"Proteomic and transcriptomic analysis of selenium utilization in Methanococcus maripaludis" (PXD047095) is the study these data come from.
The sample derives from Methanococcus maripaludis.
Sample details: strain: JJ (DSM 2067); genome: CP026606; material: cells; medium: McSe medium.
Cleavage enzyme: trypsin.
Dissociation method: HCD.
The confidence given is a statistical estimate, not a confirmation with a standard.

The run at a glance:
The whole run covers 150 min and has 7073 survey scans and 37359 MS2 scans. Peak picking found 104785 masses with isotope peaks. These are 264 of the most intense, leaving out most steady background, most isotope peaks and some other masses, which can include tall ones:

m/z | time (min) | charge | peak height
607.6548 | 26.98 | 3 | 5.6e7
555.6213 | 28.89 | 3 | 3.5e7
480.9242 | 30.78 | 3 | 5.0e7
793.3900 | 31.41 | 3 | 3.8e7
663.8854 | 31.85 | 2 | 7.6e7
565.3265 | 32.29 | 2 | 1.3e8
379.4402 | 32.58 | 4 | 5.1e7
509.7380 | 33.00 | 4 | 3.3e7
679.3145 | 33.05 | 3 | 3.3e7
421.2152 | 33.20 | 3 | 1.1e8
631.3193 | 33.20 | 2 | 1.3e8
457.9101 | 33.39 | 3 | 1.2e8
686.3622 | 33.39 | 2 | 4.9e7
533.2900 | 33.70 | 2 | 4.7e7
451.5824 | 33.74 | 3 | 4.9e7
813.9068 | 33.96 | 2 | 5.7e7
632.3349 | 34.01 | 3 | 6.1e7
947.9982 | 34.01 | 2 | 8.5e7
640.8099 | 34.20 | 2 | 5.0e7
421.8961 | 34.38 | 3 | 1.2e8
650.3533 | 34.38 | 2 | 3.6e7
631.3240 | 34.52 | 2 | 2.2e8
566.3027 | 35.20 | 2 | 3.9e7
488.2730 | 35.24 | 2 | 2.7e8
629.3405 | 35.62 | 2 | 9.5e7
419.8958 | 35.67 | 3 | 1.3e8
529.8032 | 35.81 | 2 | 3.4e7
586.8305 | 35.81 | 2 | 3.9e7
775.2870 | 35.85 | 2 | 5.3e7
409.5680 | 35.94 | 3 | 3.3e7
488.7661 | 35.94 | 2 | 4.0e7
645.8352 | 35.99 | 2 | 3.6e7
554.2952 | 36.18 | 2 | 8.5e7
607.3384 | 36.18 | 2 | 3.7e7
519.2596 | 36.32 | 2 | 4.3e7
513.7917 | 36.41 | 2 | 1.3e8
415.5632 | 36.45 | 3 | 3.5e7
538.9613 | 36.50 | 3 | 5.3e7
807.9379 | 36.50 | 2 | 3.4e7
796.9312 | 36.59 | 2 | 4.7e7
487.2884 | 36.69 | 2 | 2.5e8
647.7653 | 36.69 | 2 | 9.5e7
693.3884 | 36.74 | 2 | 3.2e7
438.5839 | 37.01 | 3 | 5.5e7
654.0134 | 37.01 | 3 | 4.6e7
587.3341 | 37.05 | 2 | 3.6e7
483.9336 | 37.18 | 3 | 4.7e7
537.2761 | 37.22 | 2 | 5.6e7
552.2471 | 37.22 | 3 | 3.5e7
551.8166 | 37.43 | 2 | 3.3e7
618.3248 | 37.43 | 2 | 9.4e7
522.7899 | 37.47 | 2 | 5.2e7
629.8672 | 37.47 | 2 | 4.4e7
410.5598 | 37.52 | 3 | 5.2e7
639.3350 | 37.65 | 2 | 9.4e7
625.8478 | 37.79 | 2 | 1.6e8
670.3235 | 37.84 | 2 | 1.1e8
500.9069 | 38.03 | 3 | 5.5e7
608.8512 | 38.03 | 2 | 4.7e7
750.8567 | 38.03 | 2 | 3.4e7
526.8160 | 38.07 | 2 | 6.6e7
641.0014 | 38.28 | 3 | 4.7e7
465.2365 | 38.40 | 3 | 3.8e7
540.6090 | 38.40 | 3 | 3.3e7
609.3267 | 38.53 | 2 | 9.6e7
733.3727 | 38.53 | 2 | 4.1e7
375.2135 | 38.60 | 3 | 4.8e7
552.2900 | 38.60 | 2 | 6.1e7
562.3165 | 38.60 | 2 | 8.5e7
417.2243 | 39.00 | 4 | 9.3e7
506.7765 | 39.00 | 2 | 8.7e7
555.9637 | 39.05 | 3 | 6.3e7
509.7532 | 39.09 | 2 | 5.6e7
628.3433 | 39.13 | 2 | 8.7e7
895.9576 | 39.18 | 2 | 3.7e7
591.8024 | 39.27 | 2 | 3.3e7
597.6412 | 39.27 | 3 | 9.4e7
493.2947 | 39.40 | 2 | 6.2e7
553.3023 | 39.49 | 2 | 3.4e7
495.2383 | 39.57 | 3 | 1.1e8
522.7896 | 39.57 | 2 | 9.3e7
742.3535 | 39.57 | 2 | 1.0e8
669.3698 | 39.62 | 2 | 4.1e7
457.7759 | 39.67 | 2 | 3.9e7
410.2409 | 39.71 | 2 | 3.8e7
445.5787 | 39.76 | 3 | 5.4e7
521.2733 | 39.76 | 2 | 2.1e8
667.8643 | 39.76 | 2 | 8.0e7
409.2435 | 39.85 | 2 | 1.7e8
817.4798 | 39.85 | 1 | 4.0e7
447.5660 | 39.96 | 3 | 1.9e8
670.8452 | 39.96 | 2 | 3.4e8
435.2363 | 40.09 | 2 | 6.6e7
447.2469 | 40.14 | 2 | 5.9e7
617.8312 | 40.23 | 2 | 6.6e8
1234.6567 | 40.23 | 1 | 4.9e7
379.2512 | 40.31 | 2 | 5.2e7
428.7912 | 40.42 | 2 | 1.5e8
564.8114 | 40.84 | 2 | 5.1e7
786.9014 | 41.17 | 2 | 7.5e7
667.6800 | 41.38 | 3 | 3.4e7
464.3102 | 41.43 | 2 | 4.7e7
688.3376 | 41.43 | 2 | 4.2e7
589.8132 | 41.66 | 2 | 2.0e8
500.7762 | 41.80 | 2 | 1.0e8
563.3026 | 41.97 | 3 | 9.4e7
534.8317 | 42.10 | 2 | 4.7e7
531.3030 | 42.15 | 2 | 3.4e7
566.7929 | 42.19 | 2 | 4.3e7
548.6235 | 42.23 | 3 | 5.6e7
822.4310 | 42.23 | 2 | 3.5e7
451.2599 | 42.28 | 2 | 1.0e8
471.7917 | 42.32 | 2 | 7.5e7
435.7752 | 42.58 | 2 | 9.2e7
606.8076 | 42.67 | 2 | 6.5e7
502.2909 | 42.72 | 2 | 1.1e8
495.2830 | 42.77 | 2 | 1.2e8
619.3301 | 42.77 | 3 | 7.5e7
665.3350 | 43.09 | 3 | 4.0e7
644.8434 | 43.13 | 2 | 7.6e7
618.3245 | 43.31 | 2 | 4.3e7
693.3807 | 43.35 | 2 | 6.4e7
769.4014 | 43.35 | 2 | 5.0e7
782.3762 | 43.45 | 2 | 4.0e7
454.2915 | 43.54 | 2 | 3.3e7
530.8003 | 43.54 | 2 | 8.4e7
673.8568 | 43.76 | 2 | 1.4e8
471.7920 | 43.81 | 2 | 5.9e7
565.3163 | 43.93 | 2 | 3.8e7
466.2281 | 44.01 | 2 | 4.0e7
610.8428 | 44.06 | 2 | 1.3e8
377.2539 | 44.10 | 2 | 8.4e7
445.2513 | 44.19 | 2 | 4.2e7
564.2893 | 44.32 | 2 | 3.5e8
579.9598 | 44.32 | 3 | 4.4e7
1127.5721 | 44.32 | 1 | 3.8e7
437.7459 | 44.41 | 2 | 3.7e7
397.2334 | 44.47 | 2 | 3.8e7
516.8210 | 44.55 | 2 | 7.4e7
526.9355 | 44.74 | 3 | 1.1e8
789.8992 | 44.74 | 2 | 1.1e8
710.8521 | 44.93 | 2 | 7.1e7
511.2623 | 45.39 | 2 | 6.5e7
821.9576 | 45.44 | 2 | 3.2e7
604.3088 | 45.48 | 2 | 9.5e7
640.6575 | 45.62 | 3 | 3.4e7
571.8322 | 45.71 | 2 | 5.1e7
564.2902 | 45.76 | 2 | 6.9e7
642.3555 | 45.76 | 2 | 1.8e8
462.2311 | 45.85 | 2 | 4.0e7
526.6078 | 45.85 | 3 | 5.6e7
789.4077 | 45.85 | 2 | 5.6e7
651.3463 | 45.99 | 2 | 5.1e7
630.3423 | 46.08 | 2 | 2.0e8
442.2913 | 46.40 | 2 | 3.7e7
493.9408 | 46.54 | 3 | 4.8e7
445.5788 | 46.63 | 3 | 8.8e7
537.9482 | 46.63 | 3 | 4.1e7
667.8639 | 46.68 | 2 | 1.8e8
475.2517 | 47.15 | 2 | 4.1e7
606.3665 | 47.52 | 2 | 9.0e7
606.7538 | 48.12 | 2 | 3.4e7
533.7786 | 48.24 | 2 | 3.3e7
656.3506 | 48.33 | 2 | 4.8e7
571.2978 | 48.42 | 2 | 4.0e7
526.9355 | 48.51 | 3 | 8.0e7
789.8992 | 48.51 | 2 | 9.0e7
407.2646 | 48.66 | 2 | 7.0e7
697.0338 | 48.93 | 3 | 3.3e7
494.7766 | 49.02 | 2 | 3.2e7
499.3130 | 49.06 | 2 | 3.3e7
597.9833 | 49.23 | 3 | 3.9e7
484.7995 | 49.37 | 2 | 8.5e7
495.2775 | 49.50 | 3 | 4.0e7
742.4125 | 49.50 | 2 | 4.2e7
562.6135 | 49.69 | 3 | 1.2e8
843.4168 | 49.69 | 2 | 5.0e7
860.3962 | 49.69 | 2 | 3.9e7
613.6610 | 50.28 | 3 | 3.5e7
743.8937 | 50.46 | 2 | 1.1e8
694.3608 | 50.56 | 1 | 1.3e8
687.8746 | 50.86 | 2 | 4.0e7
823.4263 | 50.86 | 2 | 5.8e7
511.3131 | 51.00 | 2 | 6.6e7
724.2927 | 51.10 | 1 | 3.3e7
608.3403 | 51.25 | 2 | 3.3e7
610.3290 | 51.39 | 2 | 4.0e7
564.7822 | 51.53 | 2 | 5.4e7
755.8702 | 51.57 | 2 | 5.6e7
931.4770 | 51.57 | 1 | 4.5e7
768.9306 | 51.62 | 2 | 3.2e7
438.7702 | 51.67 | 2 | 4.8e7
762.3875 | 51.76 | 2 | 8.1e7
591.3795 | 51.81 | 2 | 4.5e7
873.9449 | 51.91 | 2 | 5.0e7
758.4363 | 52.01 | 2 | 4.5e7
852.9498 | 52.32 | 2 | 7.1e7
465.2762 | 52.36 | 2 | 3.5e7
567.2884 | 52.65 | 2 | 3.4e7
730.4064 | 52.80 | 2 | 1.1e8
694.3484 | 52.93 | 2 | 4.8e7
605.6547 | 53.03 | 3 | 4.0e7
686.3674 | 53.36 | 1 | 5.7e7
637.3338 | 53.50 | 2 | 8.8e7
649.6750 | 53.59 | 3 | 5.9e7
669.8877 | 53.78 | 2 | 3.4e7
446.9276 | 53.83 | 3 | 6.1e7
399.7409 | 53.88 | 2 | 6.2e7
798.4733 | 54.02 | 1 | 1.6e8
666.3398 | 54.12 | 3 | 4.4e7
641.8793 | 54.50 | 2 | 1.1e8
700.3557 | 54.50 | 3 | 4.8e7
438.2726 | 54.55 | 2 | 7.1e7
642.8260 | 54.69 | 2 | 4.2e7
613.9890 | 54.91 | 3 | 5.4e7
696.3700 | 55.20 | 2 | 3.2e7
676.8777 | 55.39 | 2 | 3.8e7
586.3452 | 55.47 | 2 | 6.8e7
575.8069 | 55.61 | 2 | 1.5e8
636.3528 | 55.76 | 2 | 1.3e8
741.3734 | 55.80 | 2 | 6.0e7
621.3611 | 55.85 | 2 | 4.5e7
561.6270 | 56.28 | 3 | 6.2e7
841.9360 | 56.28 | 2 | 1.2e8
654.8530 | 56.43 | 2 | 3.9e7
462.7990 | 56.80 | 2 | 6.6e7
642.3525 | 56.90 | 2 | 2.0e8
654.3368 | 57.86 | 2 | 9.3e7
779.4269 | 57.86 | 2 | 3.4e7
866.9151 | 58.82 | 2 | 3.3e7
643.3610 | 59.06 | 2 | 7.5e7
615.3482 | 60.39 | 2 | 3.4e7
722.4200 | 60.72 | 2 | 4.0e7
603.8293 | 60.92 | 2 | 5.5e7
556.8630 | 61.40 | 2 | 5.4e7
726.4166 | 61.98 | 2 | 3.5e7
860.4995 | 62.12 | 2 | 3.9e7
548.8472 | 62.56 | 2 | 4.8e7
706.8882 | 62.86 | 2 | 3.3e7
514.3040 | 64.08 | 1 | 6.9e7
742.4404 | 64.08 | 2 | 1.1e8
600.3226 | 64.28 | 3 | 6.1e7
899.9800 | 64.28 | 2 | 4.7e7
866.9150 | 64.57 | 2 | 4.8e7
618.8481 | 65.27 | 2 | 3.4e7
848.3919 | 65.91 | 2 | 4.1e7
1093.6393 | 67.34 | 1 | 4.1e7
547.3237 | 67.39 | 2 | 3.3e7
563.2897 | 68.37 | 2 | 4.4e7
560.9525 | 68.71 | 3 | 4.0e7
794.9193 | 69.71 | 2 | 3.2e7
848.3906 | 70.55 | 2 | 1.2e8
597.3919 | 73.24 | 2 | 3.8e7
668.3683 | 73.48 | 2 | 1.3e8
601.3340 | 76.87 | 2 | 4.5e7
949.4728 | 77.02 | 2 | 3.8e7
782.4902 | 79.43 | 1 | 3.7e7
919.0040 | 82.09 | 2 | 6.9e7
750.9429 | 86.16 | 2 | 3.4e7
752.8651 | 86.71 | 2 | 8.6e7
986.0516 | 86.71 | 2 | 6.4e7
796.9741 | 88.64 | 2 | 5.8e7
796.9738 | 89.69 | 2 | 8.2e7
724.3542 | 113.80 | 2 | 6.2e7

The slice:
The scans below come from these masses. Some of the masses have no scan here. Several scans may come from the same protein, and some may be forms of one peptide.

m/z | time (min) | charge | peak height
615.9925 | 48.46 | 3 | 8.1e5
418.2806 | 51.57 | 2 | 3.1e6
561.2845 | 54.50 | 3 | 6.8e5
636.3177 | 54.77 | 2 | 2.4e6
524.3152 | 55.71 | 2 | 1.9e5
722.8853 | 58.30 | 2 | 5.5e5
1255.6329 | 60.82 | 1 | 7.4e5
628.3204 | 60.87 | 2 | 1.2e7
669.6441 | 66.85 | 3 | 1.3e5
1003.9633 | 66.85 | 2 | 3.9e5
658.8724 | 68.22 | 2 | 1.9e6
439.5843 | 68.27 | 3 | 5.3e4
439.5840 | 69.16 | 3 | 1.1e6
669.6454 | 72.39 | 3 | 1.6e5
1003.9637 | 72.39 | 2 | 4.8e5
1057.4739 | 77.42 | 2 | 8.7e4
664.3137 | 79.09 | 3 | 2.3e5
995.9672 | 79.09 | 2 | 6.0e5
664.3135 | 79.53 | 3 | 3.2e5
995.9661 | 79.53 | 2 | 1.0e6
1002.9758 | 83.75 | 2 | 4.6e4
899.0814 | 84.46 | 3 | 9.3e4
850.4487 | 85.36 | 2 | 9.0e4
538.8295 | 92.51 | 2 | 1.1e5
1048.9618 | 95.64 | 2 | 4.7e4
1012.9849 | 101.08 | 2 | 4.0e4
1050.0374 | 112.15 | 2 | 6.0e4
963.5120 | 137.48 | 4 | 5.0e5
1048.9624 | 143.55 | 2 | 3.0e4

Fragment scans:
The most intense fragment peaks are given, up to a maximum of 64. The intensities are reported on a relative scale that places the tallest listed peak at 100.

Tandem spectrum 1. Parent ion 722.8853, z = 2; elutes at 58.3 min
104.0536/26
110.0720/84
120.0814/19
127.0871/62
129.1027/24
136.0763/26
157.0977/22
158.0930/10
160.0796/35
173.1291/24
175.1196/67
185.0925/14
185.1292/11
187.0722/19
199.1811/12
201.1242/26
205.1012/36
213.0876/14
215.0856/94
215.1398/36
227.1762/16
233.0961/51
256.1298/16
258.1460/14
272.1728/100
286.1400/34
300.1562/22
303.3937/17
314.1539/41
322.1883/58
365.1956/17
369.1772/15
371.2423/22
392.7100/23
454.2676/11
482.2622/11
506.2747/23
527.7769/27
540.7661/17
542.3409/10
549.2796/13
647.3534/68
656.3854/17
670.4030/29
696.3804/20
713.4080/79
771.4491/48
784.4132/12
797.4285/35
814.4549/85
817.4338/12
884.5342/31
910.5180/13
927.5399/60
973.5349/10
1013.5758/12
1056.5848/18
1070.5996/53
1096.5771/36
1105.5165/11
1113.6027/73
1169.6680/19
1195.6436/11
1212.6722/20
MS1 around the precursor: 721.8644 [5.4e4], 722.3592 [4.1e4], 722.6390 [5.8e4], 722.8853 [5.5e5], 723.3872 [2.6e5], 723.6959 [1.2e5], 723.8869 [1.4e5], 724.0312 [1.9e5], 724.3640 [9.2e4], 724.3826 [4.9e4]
What each peak is: y1 at 175.12, y2 at 272.17, y3 at 371.24, y4 at 542.34, y5 at 656.39, y6 at 713.41, y7 at 814.45, y8 at 927.54, y9 at 1056.58, y10 at 1113.60, y11 at 1212.67, b2 at 233.10, y1-NH3 at 158.09, y6-NH3 at 696.38, y7-NH3 at 797.43, y8-NH3 at 910.52, y10-NH3 at 1096.58, y11-NH3 at 1195.64, b2-H2O at 215.09, b3-H2O at 314.15, a2 at 205.10, internal VG-CO at 129.10, internal VG at 157.10, internal TV-CO at 173.13, internal GE at 187.07, internal TV at 201.12, internal LT at 215.14, internal TVG at 258.15, internal VGE at 286.14, internal GEL at 300.16, imm. M at 104.05
Best hit: MTVGELTGNK[Carbamyl]VPR [0.90]

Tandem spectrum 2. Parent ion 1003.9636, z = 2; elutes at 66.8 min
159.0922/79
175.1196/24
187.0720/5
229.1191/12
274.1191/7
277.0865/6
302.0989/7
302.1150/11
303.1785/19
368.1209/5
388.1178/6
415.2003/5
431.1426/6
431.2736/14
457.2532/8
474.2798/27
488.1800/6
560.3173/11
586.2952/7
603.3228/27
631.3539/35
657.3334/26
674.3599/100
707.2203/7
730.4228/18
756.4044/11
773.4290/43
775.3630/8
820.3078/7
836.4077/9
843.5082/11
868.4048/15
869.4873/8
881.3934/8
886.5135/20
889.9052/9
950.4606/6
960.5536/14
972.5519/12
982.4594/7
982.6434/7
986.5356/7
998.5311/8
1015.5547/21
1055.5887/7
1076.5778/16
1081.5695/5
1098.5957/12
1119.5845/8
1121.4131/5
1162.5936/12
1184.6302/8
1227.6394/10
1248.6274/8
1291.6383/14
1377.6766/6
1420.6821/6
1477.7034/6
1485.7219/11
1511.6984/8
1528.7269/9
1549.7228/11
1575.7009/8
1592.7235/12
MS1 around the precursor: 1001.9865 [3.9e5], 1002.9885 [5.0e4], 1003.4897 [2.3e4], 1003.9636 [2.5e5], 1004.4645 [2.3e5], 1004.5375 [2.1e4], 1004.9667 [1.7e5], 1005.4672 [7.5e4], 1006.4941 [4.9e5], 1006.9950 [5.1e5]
What each peak is: y1 at 175.12, y2 at 303.18, y3 at 474.28, y4 at 603.32, y5 at 674.36, y6 at 773.43, y7 at 886.51, y8 at 1015.55, y9 at 1162.59, y10 at 1291.64, y11 at 1420.68, y12 at 1477.70, y13 at 1592.72, y14^2 at 889.91, b2 at 229.12, b3 at 415.20, b9 at 1121.41, y3-NH3 at 457.25, y4-NH3 at 586.30, y5-NH3 at 657.33, y6-NH3 at 756.40, y7-NH3 at 869.49, y8-NH3 at 998.53, y9-CH4SO at 1098.60, y10-CH4SO at 1227.64, y13-CH4SO at 1528.73, y13-NH3 at 1575.70, y14-NH3^2 at 881.39, internal GE at 187.07, internal DW-CO at 274.12, internal EM[Oxidation] at 277.09, internal DGE at 302.10, internal DW at 302.12, internal DGEE at 431.14, internal WDGE at 488.18, imm. W at 159.09
Best hit: IDWDGEEM[Oxidation]ELVAEK[Carbamyl]QR [0.90]

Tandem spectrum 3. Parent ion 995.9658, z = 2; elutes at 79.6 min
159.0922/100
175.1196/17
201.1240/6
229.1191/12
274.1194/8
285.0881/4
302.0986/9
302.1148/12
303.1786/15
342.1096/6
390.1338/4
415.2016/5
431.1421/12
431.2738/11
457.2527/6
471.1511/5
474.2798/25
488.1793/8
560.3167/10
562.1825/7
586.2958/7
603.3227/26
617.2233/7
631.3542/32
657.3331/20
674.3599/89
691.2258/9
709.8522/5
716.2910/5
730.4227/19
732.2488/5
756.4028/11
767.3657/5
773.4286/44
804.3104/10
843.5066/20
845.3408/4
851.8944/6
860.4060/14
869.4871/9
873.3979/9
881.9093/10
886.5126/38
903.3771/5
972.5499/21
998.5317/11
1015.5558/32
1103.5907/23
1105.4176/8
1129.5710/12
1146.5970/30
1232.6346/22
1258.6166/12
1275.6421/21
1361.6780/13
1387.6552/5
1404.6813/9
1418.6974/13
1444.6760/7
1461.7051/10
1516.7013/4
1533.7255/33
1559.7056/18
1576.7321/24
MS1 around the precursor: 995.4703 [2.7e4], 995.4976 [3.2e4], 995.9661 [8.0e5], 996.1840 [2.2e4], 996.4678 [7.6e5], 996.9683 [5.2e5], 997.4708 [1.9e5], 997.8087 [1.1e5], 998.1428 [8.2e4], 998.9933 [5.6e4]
Relative to scan 2, this peptide measures about 16.00 Da lighter. Shared peaks include scan 2's y1, y2, y3, y4, y5, y6, y7 and y8. Moved by the same mass: scan 2's b9 to 1105.42, y9 to 1146.60, y10 to 1275.64, y11 to 1404.68, y12 to 1461.71.
What each peak is: y1 at 175.12, y2 at 303.18, y3 at 474.28, y4 at 603.32, y5 at 674.36, y6 at 773.43, y7 at 886.51, y8 at 1015.56, y9 at 1146.60, y10 at 1275.64, y11 at 1404.68, y12 at 1461.71, y13 at 1576.73, y14^2 at 881.91, b2 at 229.12, b3 at 415.20, b6 at 716.29, b7 at 845.34, b9 at 1105.42, y3-NH3 at 457.25, y4-NH3 at 586.30, y5-NH3 at 657.33, y6-NH3 at 756.40, y7-NH3 at 869.49, y8-NH3 at 998.53, y9-NH3 at 1129.57, y10-NH3 at 1258.62, y11-NH3 at 1387.66, y12-NH3 at 1444.68, y13-NH3 at 1559.71, y14-NH3^2 at 873.40, a2 at 201.12, internal DW-CO at 274.12, internal DGE at 302.10, internal DW at 302.11, internal EEM at 390.13, internal DGEE at 431.14, internal WDGE at 488.18, imm. W at 159.09
Best hit: IDWDGEEMELVAEK[Carbamyl]QR [0.90]

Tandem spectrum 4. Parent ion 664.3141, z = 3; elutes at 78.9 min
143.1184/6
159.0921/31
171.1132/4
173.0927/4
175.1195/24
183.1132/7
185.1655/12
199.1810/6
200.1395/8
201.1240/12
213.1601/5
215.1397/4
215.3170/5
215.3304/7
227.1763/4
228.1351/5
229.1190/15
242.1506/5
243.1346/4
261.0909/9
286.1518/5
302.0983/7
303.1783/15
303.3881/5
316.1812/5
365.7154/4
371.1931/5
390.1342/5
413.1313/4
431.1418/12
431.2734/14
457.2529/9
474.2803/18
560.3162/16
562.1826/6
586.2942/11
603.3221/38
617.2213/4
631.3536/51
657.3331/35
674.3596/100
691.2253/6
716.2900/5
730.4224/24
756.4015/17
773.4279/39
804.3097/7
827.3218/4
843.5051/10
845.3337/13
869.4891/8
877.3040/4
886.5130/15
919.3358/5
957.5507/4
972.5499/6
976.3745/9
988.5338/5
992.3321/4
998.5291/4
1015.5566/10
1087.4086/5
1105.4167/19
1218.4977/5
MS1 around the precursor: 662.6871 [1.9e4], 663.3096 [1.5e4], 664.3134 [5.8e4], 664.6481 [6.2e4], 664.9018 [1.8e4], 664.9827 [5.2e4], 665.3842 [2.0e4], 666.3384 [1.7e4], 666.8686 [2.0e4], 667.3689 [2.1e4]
The same neutral mass as scan 3, at another charge. Recurring here: that scan's y1, y2, y3, y4, y5, y6, y7 and y8.
What each peak is: y1 at 175.12, y2 at 303.18, y3 at 474.28, y4 at 603.32, y5 at 674.36, y6 at 773.43, y7 at 886.51, y8 at 1015.56, b2 at 229.12, b6 at 716.29, b7 at 845.33, b8 at 976.37, b9 at 1105.42, b10 at 1218.50, y2-NH3 at 286.15, y3-NH3 at 457.25, y4-NH3 at 586.29, y5-NH3 at 657.33, y6-NH3 at 756.40, y7-NH3 at 869.49, y8-NH3 at 998.53, b7-H2O at 827.32, b9-H2O at 1087.41, a2 at 201.12, internal VA-CO at 143.12, internal VA at 171.11, internal LV-CO at 185.17, internal LV at 213.16, internal EL-CO at 215.14, internal EL at 243.13, internal EM at 261.09, internal DGE at 302.10, internal EEM at 390.13, internal DGEE at 431.14, imm. W at 159.09
Best hit: IDWDGEEMELVAEK[Carbamyl]QR [0.90]

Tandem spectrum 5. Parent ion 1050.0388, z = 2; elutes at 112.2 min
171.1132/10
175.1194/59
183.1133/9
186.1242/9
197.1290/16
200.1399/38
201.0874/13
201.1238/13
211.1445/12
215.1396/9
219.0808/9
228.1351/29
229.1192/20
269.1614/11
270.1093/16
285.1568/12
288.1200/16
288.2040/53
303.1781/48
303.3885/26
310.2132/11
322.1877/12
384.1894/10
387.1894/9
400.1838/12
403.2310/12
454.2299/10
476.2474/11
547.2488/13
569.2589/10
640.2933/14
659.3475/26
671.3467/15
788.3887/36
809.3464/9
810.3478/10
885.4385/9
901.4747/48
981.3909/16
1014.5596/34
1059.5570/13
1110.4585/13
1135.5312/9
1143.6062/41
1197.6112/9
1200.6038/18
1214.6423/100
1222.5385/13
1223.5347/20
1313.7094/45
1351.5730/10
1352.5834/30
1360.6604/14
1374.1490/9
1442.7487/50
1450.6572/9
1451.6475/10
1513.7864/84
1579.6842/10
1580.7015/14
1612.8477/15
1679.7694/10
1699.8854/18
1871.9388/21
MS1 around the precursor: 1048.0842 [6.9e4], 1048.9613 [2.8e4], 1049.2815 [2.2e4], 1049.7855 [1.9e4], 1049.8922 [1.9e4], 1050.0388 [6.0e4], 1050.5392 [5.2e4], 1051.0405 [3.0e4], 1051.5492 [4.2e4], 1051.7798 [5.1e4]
What each peak is: y1 at 175.12, y2 at 288.20, y3 at 403.23, y5 at 659.35, y6 at 788.39, y7 at 901.47, y8 at 1014.56, y9 at 1143.61, y10 at 1214.64, y11 at 1313.71, y12 at 1442.75, y13 at 1513.79, y14 at 1612.85, y15 at 1699.89, y17 at 1871.94, b2 at 228.14, b3 at 285.16, b4 at 400.18, b9 at 885.44, y10-NH3 at 1197.61, b6-NH3 at 569.26, b7-NH3 at 640.29, a2 at 200.14, internal IG at 171.11, internal AE at 201.09, internal EV-CO at 201.12, internal EV at 229.12, internal SVAE at 387.19
Best hit: NIGDSVAEVAEILEQQDIR [0.99]

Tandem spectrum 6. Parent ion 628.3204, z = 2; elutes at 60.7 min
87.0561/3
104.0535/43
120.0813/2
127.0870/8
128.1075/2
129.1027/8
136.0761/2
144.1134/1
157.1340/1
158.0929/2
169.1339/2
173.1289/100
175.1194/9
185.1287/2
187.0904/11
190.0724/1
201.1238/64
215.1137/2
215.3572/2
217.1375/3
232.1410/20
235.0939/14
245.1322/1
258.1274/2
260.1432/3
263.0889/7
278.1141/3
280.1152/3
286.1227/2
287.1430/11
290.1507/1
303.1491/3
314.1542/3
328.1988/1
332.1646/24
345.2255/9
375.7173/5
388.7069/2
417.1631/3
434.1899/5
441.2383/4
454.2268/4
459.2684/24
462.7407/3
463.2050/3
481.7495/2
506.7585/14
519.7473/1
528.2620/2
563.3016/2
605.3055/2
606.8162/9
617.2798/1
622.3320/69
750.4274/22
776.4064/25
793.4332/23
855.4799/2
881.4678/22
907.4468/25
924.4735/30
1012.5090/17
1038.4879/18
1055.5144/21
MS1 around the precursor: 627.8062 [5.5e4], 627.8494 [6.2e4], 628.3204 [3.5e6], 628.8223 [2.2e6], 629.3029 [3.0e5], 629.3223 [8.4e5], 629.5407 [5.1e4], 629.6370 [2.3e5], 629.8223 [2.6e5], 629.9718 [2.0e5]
What each peak is: y1 at 175.12, y2 at 232.14, y3 at 345.23, y4 at 459.27, y5 at 622.33, y6 at 793.43, y7 at 924.47, y7^2 at 462.74, y8 at 1055.51, y8^2 at 528.26, b2 at 201.12, b3 at 332.16, b4 at 463.21, y1-NH3 at 158.09, y2-NH3 at 215.11, y3-NH3 at 328.20, y5-NH3 at 605.31, y6-NH3 at 776.41, y6-NH3^2 at 388.71, y7-NH3 at 907.45, y7-NH3^2 at 454.23, y8-NH3 at 1038.49, y8-NH3^2 at 519.75, b3-H2O at 314.15, b5-NH3 at 617.28, a2 at 173.13, internal LM-CO at 217.14, internal MM-CO at 235.09, internal LM at 245.13, internal MM at 263.09, internal YN at 278.11, internal MK[Carbamyl] at 303.15, internal MMK[Carbamyl] at 434.19, imm. N at 87.06, imm. M at 104.05, imm. Y at 136.08
Best hit: SLMMK[Carbamyl]YNIGR [0.90]

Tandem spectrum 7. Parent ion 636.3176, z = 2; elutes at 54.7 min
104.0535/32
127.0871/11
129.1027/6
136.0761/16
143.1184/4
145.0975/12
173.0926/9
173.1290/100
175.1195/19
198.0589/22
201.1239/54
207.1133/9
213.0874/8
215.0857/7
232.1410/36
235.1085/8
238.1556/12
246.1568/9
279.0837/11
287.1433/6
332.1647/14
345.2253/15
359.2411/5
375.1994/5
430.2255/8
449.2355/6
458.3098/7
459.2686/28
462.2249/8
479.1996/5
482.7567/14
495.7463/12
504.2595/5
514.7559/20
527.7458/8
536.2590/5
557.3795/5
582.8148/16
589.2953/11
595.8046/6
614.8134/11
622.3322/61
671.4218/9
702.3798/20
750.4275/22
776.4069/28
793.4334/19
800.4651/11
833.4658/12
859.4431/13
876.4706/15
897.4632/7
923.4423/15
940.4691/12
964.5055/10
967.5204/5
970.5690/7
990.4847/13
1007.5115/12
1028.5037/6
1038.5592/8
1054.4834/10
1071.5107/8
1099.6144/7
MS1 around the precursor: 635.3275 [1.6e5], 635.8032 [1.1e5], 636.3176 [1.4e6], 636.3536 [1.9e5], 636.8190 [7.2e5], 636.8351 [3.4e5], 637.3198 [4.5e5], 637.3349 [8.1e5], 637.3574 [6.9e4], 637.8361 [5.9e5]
Against scan 6, the neutral mass is about 15.99 Da heavier. Shared peaks include scan 6's b2, b3, y1, y2, y3, y4, y5 and y6. Shifted by that mass, divided by the ion's charge: that scan's b4 to 479.20, y7 to 940.47, y8 to 1071.51, y8^2 to 536.26.
What each peak is: y1 at 175.12, y2 at 232.14, y3 at 345.23, y4 at 459.27, y5 at 622.33, y6 at 793.43, y7 at 940.47, y8 at 1071.51, y8^2 at 536.26, b2 at 201.12, b3 at 332.16, b4 at 479.20, y6-NH3 at 776.41, y7-CH4SO at 876.47, y7-NH3 at 923.44, y7-NH3^2 at 462.22, y8-CH4SO at 1007.51, y8-NH3 at 1054.48, y8-CH4SO^2 at 504.26, y8-NH3^2 at 527.75, a2 at 173.13, internal MM[Oxidation] at 279.08, imm. M at 104.05, imm. Y at 136.08
Best hit: SLMM[Oxidation]K[Carbamyl]YNIGR [0.90]

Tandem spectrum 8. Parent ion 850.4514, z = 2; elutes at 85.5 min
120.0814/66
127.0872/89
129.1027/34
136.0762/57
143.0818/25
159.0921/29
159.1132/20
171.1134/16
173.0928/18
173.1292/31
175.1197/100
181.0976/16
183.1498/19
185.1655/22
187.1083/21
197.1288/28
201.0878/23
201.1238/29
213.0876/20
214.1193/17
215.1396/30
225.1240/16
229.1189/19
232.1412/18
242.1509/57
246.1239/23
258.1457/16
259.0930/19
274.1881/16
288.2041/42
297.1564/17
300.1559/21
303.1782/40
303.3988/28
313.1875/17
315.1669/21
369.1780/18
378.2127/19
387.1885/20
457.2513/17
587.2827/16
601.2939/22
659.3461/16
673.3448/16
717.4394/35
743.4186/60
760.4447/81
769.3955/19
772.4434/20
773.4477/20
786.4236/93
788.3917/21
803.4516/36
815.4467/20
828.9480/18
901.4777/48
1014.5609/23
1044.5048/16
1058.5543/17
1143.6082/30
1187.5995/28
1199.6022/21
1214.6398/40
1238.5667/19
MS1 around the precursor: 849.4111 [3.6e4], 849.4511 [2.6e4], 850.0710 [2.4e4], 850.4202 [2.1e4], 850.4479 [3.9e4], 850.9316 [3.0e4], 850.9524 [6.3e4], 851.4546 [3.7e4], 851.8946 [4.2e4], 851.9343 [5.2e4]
Relative to scan 5, the neutral mass is about 399.17 Da lighter. The peaks in common include scan 5's y1, y2, y5, y6, y7, y8, y9 and y10.
What each peak is: y1 at 175.12, y2 at 288.20, y5 at 659.35, y6 at 788.39, y7 at 901.48, y8 at 1014.56, y9 at 1143.61, y10 at 1214.64, b2 at 187.11, b3 at 258.15, b4 at 387.19, b4-H2O at 369.18, a2 at 159.11, internal VAE at 300.16
Best hit: SVAEVAEILEQQDIR [0.99]

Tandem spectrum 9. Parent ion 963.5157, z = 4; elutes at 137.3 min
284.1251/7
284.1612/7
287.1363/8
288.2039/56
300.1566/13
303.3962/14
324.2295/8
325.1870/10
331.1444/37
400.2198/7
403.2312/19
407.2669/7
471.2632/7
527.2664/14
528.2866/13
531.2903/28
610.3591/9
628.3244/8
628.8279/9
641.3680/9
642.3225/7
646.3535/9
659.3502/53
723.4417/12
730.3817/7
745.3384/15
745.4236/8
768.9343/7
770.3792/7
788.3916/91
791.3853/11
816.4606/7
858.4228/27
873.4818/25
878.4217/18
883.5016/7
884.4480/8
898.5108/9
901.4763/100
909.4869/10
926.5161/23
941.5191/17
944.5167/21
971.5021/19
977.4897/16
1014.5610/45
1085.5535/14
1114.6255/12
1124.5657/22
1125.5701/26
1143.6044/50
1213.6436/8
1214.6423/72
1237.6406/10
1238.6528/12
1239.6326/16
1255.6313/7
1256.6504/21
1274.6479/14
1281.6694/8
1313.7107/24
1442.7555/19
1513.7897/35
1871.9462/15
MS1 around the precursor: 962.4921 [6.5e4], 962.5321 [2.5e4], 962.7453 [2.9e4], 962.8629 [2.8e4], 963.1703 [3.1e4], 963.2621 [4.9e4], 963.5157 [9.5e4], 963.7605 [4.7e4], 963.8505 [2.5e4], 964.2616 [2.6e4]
What each peak is: none
Best hit: unassigned

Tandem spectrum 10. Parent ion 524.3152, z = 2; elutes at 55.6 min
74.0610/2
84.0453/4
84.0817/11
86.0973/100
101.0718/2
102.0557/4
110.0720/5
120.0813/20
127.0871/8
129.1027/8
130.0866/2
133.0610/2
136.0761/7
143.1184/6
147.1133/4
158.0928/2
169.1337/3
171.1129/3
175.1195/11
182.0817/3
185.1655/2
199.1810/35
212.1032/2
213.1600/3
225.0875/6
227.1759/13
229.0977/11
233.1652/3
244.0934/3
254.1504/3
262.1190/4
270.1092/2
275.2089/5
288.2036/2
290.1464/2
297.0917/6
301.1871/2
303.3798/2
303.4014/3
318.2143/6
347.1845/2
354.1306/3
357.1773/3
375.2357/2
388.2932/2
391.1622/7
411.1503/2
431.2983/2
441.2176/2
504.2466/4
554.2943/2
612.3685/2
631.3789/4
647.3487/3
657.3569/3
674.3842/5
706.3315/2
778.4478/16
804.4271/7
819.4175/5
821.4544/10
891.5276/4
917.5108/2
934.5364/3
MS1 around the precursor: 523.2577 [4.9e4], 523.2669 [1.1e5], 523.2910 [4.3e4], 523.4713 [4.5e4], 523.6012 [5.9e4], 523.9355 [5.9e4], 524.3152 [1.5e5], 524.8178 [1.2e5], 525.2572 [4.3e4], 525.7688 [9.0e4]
What each peak is: y1 at 147.11, y2 at 318.21, y3 at 431.30, y5 at 674.38, y6 at 821.45, y7 at 934.54, b2 at 227.18, y1-H2O at 129.10, y1-NH3 at 130.09, y2-NH3 at 301.19, y5-NH3 at 657.36, y6-NH3 at 804.43, y7-NH3 at 917.51, a2 at 199.18, internal NE at 244.09, internal FN at 262.12, internal NEI at 357.18, internal FNE at 391.16, internal LFNE at 504.25, imm. E-H2O at 84.05, imm. K-NH3 at 84.08, imm. L/I at 86.10, imm. E at 102.06, imm. F at 120.08
Best hit: ILFNEIK[Carbamyl]K [0.90]

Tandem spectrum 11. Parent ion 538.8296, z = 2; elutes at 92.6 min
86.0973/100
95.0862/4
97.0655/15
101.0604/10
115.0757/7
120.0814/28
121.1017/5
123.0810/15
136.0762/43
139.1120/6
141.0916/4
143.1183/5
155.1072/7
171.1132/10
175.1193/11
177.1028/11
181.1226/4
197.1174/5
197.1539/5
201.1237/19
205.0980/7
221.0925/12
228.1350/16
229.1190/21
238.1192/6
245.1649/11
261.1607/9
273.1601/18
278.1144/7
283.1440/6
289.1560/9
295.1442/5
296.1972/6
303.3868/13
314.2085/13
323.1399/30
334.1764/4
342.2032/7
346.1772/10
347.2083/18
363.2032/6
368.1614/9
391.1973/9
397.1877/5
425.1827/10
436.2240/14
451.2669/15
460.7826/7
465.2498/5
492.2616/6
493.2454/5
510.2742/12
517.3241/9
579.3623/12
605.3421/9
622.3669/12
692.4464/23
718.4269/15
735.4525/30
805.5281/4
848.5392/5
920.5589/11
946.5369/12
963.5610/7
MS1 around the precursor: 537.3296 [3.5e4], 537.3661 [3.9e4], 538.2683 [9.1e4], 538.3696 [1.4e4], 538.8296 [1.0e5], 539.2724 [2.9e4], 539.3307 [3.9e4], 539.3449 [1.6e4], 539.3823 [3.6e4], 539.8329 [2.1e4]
What each peak is: y1 at 175.12, y3 at 451.27, y4 at 622.37, y5 at 735.45, y6 at 848.54, y7 at 963.56, b2 at 229.12, b3 at 342.20, y4-NH3 at 605.34, y5-NH3 at 718.43, y7-NH3 at 946.54, a2 at 201.12, a3 at 314.21, imm. L/I at 86.10, imm. Y at 136.08
Best hit: LDILK[Carbamyl]YLR [0.45] / LDILK[Carbamyl]YIR [0.45]

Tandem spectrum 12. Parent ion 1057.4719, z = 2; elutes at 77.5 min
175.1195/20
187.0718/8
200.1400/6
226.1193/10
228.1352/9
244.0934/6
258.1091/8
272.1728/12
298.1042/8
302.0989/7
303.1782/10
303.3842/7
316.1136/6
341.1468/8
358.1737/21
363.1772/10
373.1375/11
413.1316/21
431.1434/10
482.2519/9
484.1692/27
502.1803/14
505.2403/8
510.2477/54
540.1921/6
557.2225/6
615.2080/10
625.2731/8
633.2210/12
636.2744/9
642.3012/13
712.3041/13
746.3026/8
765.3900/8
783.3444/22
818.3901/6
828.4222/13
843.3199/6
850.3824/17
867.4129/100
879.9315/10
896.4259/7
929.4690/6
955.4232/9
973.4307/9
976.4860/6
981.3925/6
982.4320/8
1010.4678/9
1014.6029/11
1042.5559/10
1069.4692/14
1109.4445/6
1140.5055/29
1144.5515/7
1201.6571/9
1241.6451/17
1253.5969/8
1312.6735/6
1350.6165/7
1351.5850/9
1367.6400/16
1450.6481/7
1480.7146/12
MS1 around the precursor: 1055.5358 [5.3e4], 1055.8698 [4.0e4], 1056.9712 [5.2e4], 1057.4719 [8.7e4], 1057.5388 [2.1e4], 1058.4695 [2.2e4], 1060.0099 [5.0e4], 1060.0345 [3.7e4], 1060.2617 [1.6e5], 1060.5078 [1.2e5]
What each peak is: y1 at 175.12, y2 at 303.18, y8 at 981.39, y9 at 1109.44, y11 at 1351.59, y12 at 1450.65
Best hit: AESM[Oxidation]VEVEIQGDFDEDQR picked at isotope +1 [0.60]

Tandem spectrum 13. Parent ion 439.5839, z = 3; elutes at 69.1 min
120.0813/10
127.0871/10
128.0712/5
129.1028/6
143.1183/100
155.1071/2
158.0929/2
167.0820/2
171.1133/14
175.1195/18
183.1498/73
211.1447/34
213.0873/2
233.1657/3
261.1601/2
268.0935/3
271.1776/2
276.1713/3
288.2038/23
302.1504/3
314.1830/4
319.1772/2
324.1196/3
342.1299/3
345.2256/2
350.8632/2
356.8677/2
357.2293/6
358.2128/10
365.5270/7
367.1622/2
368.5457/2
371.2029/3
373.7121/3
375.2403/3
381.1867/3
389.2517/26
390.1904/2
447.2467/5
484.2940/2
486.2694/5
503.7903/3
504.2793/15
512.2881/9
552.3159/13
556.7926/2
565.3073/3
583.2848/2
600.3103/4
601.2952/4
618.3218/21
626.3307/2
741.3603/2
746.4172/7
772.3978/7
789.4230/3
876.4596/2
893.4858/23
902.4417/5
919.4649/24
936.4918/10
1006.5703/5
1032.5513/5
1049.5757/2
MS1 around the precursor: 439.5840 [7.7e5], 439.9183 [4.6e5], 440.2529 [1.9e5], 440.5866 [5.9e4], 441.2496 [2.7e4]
What each peak is: none
Best hit: no confident match

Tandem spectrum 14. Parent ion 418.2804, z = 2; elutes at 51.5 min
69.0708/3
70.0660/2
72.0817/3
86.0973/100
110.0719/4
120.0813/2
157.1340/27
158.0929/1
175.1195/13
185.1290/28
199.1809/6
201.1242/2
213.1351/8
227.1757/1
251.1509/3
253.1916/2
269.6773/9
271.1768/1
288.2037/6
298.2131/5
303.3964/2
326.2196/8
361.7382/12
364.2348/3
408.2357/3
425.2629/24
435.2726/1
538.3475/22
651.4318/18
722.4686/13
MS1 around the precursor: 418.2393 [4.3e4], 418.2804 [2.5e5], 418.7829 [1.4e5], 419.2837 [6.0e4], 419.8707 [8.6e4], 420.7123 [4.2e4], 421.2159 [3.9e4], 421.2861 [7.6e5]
What each peak is: y1 at 175.12, y2 at 288.20, y3 at 425.26, y4 at 538.35, y4^2 at 269.68, y5 at 651.43, y5^2 at 326.22, y6 at 722.47, y6^2 at 361.74, b2 at 185.13, b3 at 298.21, y1-NH3 at 158.09, y2-NH3 at 271.18, y3-NH3 at 408.24, a2 at 157.13, internal LL-CO at 199.18, internal LL at 227.18, internal LH at 251.15, internal LLH at 364.23, internal ALLH at 435.27, imm. L/I at 86.10, imm. H at 110.07
Best hit: IALLHLR [0.50] / IALIHLR [0.50]

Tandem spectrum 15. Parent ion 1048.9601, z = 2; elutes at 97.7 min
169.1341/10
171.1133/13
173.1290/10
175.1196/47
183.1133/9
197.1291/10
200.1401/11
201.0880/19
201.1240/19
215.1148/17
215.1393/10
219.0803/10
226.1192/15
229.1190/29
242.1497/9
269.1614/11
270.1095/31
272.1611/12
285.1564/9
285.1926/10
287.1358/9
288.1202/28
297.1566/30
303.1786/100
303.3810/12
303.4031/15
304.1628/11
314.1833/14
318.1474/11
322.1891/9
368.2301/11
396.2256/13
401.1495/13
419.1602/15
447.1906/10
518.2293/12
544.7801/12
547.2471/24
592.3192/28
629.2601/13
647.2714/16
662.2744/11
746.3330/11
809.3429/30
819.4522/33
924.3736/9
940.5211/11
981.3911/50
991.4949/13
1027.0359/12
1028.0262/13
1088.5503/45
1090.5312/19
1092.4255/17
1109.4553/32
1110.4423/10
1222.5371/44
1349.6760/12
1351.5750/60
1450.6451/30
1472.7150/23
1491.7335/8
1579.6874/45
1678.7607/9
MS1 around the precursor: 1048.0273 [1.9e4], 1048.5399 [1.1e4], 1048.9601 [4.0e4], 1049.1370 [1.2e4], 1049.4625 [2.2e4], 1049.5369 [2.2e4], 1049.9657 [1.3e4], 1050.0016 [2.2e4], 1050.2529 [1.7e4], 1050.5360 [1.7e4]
What each peak is: y1 at 175.12, y2 at 303.18, y4 at 547.25, y5 at 662.27, y6 at 809.34, y7 at 924.37, y8 at 981.39, y9 at 1109.46, y10 at 1222.54, y11 at 1351.58, y12 at 1450.65, y13 at 1579.69, y14 at 1678.76, b2 at 201.09, b3 at 288.12, b4 at 419.16, b5 at 518.23, b6 at 647.27, b7 at 746.33, y9-NH3 at 1092.43, b3-H2O at 270.11, b4-H2O at 401.15, b6-H2O at 629.26, internal VE-CO at 201.12, internal SM at 219.08, internal VE at 229.12, internal IQ at 242.15, internal SMV at 318.15, internal ESMV at 447.19
Best hit: AESMVEVEIQGDFDEDQR [0.99]

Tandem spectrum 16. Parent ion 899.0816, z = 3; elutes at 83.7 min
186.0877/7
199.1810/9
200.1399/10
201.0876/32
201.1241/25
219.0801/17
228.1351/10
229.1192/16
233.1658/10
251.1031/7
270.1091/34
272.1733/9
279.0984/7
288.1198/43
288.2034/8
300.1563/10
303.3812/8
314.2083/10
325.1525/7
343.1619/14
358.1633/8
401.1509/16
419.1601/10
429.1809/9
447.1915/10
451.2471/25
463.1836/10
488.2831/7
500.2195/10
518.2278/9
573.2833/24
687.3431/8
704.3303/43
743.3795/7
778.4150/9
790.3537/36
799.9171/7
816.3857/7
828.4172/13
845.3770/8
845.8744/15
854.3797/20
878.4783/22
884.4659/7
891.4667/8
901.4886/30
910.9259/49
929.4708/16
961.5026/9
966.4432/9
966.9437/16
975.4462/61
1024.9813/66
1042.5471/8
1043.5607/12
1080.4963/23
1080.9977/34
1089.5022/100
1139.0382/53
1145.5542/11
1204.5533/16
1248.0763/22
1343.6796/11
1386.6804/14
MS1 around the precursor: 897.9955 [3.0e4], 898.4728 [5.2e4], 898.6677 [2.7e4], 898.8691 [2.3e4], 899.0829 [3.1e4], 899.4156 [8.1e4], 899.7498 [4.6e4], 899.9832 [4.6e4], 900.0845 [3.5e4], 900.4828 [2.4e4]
Against scan 15, the neutral mass is about 598.32 Da heavier. Shared peaks include that scan's b2, b3, b4 and b5. Moved by the same mass: that scan's y2 to 901.49 (y7 here), y4 to 1145.55 (y9 here).
What each peak is: y4 at 488.28, y7 at 901.49, y7^2 at 451.25, y9 at 1145.55, y9^2 at 573.28, y11^2 at 704.33, y13^2 at 790.35, y14^2 at 854.38, y15^2 at 910.93, y16^2 at 975.45, y17^2 at 1024.98, y18^2 at 1089.50, y19^2 at 1139.04, y20^2 at 1204.55, y21^2 at 1248.08, b2 at 201.09, b3 at 288.12, b4 at 419.16, b5 at 518.23, y7-NH3 at 884.47, y14-H2O^2 at 845.38, y14-NH3^2 at 845.87, y16-H2O^2 at 966.44, y18-H2O^2 at 1080.50, y18-NH3^2 at 1081.00, b3-H2O at 270.11, b4-H2O at 401.15, b5-H2O at 500.22, internal QG at 186.09, internal VE-CO at 201.12, internal SM at 219.08, internal VE at 229.12, internal EVE at 358.16, internal ESMV at 447.19, y16-H2O^2 13C at 966.94
Best hit: AESMVEVEIQGDFDEDQRELAER [0.99]

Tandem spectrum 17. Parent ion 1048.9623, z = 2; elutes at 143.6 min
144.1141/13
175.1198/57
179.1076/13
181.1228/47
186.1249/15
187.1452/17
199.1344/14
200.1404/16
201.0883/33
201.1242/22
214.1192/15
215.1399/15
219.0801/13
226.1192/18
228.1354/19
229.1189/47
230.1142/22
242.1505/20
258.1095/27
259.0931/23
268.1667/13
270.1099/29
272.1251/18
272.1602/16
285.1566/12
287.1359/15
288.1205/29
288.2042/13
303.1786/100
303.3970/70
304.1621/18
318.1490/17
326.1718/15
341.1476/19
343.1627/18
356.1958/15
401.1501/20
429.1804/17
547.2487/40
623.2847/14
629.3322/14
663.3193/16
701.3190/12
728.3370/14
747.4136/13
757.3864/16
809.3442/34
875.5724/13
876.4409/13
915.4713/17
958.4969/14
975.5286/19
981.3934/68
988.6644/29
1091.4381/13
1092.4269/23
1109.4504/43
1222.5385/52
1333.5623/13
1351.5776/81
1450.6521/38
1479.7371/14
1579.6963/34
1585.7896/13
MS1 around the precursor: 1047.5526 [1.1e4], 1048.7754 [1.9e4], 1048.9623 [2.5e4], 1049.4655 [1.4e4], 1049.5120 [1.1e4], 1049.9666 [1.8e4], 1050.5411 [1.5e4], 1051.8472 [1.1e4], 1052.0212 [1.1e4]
Same precursor as scan 15, but 46 min later. The peaks in common include scan 15's y4, y6, y8, y9, y10, y11, y12 and y13.
What each peak is: y1 at 175.12, y2 at 303.18, y4 at 547.25, y6 at 809.34, y8 at 981.39, y9 at 1109.45, y10 at 1222.54, y11 at 1351.58, y12 at 1450.65, y13 at 1579.70, b2 at 201.09, b3 at 288.12, y9-H2O at 1091.44, y9-NH3 at 1092.43, y11-H2O at 1333.56, b3-H2O at 270.11, b4-H2O at 401.15, b7-H2O at 728.34, internal VE-CO at 201.12, internal SM at 219.08, internal VE at 229.12, internal IQ at 242.15, internal SMV at 318.15
Best hit: AESMVEVEIQGDFDEDQR [0.99]

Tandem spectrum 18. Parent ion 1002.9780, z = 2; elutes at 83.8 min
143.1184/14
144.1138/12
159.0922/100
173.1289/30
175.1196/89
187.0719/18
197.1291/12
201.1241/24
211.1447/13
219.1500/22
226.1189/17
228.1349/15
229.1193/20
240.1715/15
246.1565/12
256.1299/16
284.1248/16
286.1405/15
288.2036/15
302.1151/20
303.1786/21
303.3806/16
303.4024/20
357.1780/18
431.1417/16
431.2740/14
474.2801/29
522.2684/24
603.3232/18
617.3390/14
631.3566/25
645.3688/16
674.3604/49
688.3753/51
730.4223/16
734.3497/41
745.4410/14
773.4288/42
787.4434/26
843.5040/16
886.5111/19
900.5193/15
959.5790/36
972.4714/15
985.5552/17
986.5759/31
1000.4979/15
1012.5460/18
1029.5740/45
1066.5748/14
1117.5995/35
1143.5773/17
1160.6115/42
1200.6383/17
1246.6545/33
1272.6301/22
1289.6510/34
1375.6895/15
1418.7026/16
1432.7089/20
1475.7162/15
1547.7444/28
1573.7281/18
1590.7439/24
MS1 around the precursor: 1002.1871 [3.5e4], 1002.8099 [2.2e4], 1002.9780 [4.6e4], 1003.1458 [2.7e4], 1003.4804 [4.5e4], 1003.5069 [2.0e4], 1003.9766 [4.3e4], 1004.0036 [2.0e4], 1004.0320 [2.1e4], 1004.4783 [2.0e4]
Relative to scan 4, this peptide measures about 14.02 Da heavier. Recurring here: that scan's b2, y1 and y2. Moved by the same mass: scan 4's y4 to 617.34, y5 to 688.38, y6 to 787.44, y8 to 1029.57.
What each peak is: y1 at 175.12, y2 at 303.18, y3 at 431.27, y4 at 617.34, y5 at 688.38, y6 at 787.44, y8 at 1029.57, y9 at 1160.61, y10 at 1289.65, y11 at 1418.70, y12 at 1475.72, y13 at 1590.74, b2 at 229.12, y8-NH3 at 1012.55, y9-NH3 at 1143.58, y10-NH3 at 1272.63, y13-NH3 at 1573.73, a2 at 201.12, internal GE at 187.07, internal DW at 302.12, internal VAE[Carbamidomethyl] at 357.18, internal DGEE at 431.14, imm. W at 159.09
Best hit: IDWDGEEMELVAE[Carbamidomethyl]KQR [0.70]

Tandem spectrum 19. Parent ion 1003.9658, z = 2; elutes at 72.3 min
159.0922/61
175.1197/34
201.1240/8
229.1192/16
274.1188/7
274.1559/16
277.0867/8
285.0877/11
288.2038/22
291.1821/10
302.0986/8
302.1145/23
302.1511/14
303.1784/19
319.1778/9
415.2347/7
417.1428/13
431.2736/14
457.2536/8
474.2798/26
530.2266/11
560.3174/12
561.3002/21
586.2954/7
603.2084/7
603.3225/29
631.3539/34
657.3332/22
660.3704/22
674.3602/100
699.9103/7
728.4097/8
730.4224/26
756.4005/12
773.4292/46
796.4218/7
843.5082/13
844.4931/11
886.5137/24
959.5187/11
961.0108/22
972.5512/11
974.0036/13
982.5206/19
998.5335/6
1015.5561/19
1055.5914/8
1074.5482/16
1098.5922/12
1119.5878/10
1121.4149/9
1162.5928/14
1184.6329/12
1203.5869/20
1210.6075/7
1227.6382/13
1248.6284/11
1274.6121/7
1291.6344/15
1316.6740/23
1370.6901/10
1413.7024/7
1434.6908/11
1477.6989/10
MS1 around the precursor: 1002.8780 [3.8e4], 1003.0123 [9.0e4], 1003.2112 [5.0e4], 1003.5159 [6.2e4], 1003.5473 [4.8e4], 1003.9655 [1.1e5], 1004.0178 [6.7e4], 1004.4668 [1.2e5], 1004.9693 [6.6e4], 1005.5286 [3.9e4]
The same precursor as scan 2, but 5 min later. Shared peaks include that scan's y4, y5, y6, y7, y8, y9, y10 and y12.
What each peak is: y1 at 175.12, y2 at 303.18, y3 at 474.28, y4 at 603.32, y5 at 674.36, y6 at 773.43, y7 at 886.51, y8 at 1015.56, y9 at 1162.59, y10 at 1291.63, y12 at 1477.70, b2 at 229.12, b4 at 530.23, b9 at 1121.41, y3-NH3 at 457.25, y4-NH3 at 586.30, y5-NH3 at 657.33, y6-NH3 at 756.40, y8-NH3 at 998.53, y9-CH4SO at 1098.59, y10-CH4SO at 1227.64, y10-NH3 at 1274.61, y12-CH4SO at 1413.70, a2 at 201.12, internal DW-CO at 274.12, internal EM[Oxidation] at 277.09, internal DGE at 302.10, internal DW at 302.11, internal DWD at 417.14, imm. W at 159.09
Best hit: IDWDGEEM[Oxidation]ELVAEK[Carbamyl]QR [0.90]

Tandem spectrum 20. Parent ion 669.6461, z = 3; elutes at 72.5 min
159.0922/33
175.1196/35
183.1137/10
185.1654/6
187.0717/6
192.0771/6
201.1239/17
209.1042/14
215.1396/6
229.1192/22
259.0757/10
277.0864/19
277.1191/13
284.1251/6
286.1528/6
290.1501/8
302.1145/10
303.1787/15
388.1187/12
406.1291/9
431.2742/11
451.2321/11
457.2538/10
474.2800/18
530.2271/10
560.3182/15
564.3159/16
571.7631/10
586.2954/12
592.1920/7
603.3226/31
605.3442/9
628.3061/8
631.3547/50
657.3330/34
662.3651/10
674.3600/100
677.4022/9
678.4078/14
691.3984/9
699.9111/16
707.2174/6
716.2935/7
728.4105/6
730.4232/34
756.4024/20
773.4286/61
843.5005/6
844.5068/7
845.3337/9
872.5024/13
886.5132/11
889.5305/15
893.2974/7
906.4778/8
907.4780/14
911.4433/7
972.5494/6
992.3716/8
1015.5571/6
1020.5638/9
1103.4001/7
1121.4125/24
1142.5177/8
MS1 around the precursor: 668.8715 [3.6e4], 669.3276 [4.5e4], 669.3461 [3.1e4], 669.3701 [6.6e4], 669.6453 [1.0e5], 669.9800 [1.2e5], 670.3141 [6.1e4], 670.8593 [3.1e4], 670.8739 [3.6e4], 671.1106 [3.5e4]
Same neutral mass as scan 19, at another charge and at about the same time. Shared peaks include that scan's y1, y2, y3, y4, y5, y6, y7 and y8.
What each peak is: y1 at 175.12, y2 at 303.18, y3 at 474.28, y4 at 603.32, y5 at 674.36, y6 at 773.43, y7 at 886.51, y8 at 1015.56, b2 at 229.12, b4 at 530.23, b6 at 716.29, b7 at 845.33, b8 at 992.37, b9 at 1121.41, y2-NH3 at 286.15, y3-NH3 at 457.25, y4-NH3 at 586.30, y5-NH3 at 657.33, y6-NH3 at 756.40, b9-H2O at 1103.40, a2 at 201.12, internal GE at 187.07, internal EM[Oxidation]-H2O at 259.08, internal EM[Oxidation] at 277.09, internal DW at 302.11, internal EEM[Oxidation]-H2O at 388.12, internal EEM[Oxidation] at 406.13, imm. W at 159.09
Best hit: IDWDGEEM[Oxidation]ELVAEK[Carbamyl]QR [0.90]

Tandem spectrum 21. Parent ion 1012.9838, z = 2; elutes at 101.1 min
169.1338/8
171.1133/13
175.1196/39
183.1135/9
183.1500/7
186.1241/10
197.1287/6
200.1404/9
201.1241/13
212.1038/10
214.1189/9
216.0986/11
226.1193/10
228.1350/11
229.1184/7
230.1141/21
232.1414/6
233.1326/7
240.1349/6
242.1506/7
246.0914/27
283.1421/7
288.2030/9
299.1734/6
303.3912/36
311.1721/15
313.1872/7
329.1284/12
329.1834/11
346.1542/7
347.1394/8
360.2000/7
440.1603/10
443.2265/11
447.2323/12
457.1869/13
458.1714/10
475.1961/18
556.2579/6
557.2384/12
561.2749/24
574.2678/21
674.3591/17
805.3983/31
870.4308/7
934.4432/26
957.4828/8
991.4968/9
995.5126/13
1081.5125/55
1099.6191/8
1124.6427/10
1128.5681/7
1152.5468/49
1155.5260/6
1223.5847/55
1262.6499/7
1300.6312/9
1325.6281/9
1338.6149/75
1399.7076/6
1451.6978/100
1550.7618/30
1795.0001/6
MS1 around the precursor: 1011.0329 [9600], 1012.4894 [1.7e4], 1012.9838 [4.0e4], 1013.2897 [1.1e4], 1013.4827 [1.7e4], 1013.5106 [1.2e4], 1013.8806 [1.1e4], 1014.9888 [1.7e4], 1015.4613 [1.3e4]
What each peak is: y1 at 175.12, y3 at 360.20, y4 at 447.23, y5 at 561.27, y6 at 674.36, y7 at 805.40, y8 at 934.44, y9 at 1081.51, y10 at 1152.55, y11 at 1223.58, y12 at 1338.61, y13 at 1451.70, y14 at 1550.76, b2 at 246.09, b3 at 347.14, b4 at 475.20, b5 at 574.27, b3-H2O at 329.13, b4-H2O at 457.19, b4-NH3 at 458.17, b5-H2O at 556.26, b5-NH3 at 557.24, internal QV-CO at 200.14, internal ID-CO at 201.12, internal TQ-H2O at 212.10, internal NT at 216.10, internal QV at 228.14, internal ID at 229.12, internal TQ at 230.11, internal TQV-H2O at 311.17, internal TQV at 329.18, internal NTQV at 443.23
Best hit: MNTQVIDAAFEMINSGQR [0.50] / MNTQVLDAAFEMINSGQR [0.50]

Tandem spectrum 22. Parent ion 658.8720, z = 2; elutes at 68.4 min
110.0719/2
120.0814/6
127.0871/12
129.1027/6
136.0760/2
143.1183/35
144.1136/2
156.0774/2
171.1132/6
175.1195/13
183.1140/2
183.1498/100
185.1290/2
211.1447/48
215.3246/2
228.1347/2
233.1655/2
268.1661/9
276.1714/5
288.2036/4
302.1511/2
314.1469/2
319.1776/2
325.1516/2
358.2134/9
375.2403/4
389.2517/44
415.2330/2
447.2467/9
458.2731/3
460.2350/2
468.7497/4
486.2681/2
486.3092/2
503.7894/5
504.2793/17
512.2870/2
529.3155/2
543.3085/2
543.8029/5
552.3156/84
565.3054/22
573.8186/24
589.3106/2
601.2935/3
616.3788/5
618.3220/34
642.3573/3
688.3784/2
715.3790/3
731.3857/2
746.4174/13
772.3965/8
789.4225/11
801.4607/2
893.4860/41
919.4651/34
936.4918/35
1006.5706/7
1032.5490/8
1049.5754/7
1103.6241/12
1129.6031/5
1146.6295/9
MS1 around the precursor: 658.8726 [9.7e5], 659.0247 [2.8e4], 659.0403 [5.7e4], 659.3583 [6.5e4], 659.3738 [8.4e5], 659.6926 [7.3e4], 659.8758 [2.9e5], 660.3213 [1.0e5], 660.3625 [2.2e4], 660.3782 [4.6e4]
What each peak is: y1 at 175.12, y2 at 288.20, y3 at 389.25, y4 at 504.28, y5 at 618.32, y6 at 789.42, y7 at 936.49, y7^2 at 468.75, y8 at 1049.58, y9 at 1146.63, y9^2 at 573.82, b2 at 171.11, b3 at 268.17, y4-H2O at 486.27, y5-NH3 at 601.29, y6-NH3 at 772.40, y7-NH3 at 919.47, y7-NH3^2 at 460.24, y8-NH3 at 1032.55, y9-NH3 at 1129.60, y9-NH3^2 at 565.31, a2 at 143.12, internal IP-CO at 183.15, internal IP at 211.14, internal FK[Carbamyl] at 319.18, internal PIF at 358.21, internal PIFK[Carbamyl] at 529.32, imm. F at 120.08
Best hit: GIPIFK[Carbamyl]NDTLR [0.90]

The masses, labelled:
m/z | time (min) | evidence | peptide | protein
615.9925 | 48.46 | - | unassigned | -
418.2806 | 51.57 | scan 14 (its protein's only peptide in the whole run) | IALLHLR (I or L uncertain) | selD (rests on one peptide)
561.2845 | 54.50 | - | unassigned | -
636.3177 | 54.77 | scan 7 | SLMM[Oxidation]K[Carbamyl]YNIGR | kdsD
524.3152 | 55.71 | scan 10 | ILFNEIK[Carbamyl]K | kdsD
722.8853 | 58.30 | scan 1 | MTVGELTGNK[Carbamyl]VPR | kdsD
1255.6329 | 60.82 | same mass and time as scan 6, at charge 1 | SLMMK[Carbamyl]YNIGR | kdsD
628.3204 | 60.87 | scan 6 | SLMMK[Carbamyl]YNIGR | kdsD
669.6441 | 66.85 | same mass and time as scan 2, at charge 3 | IDWDGEEM[Oxidation]ELVAEK[Carbamyl]QR | kdsD
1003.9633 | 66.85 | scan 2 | IDWDGEEM[Oxidation]ELVAEK[Carbamyl]QR | kdsD
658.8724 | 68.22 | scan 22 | GIPIFK[Carbamyl]NDTLR | kdsD
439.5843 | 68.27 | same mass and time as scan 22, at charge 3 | GIPIFK[Carbamyl]NDTLR | kdsD
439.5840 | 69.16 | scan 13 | unassigned | -
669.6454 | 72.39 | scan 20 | IDWDGEEM[Oxidation]ELVAEK[Carbamyl]QR | kdsD
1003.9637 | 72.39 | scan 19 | IDWDGEEM[Oxidation]ELVAEK[Carbamyl]QR | kdsD
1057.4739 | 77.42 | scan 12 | AESM[Oxidation]VEVEIQGDFDEDQR picked at isotope +1 (uncertain) | kdsD, if the peptide is right
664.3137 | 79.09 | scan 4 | IDWDGEEMELVAEK[Carbamyl]QR | kdsD
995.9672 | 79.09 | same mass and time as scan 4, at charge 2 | IDWDGEEMELVAEK[Carbamyl]QR | kdsD
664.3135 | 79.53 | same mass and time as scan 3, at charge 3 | IDWDGEEMELVAEK[Carbamyl]QR | kdsD
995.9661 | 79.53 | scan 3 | IDWDGEEMELVAEK[Carbamyl]QR | kdsD
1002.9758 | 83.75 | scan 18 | IDWDGEEMELVAE[Carbamidomethyl]KQR (uncertain) | kdsD, if the peptide is right
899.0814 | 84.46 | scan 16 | AESMVEVEIQGDFDEDQRELAER | kdsD
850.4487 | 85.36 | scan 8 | SVAEVAEILEQQDIR | kdsD
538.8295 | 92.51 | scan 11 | LDILK[Carbamyl]YLR (I or L uncertain) | kdsD
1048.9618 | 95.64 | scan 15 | AESMVEVEIQGDFDEDQR | kdsD
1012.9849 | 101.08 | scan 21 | MNTQVIDAAFEMINSGQR (I or L uncertain) | kdsD
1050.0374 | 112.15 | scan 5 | NIGDSVAEVAEILEQQDIR | kdsD
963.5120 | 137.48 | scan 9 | unassigned | -
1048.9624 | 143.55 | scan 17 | AESMVEVEIQGDFDEDQR | kdsD

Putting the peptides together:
- Scans 1, 2, 3, 4, 5, 6, 7, 8, 10, 11, 15, 16, 17, 19, 20, 21 and 22: 11 peptides of Arabinose 5-phosphate isomerase KdsD (kdsD, A0A2L1CCV9). These scans cover residues 75-92, 149-158, 188-200, 217-246, 252-259, 263-293 and 347-362 of its 415 residues. Scans 12 and 18 may belong here too.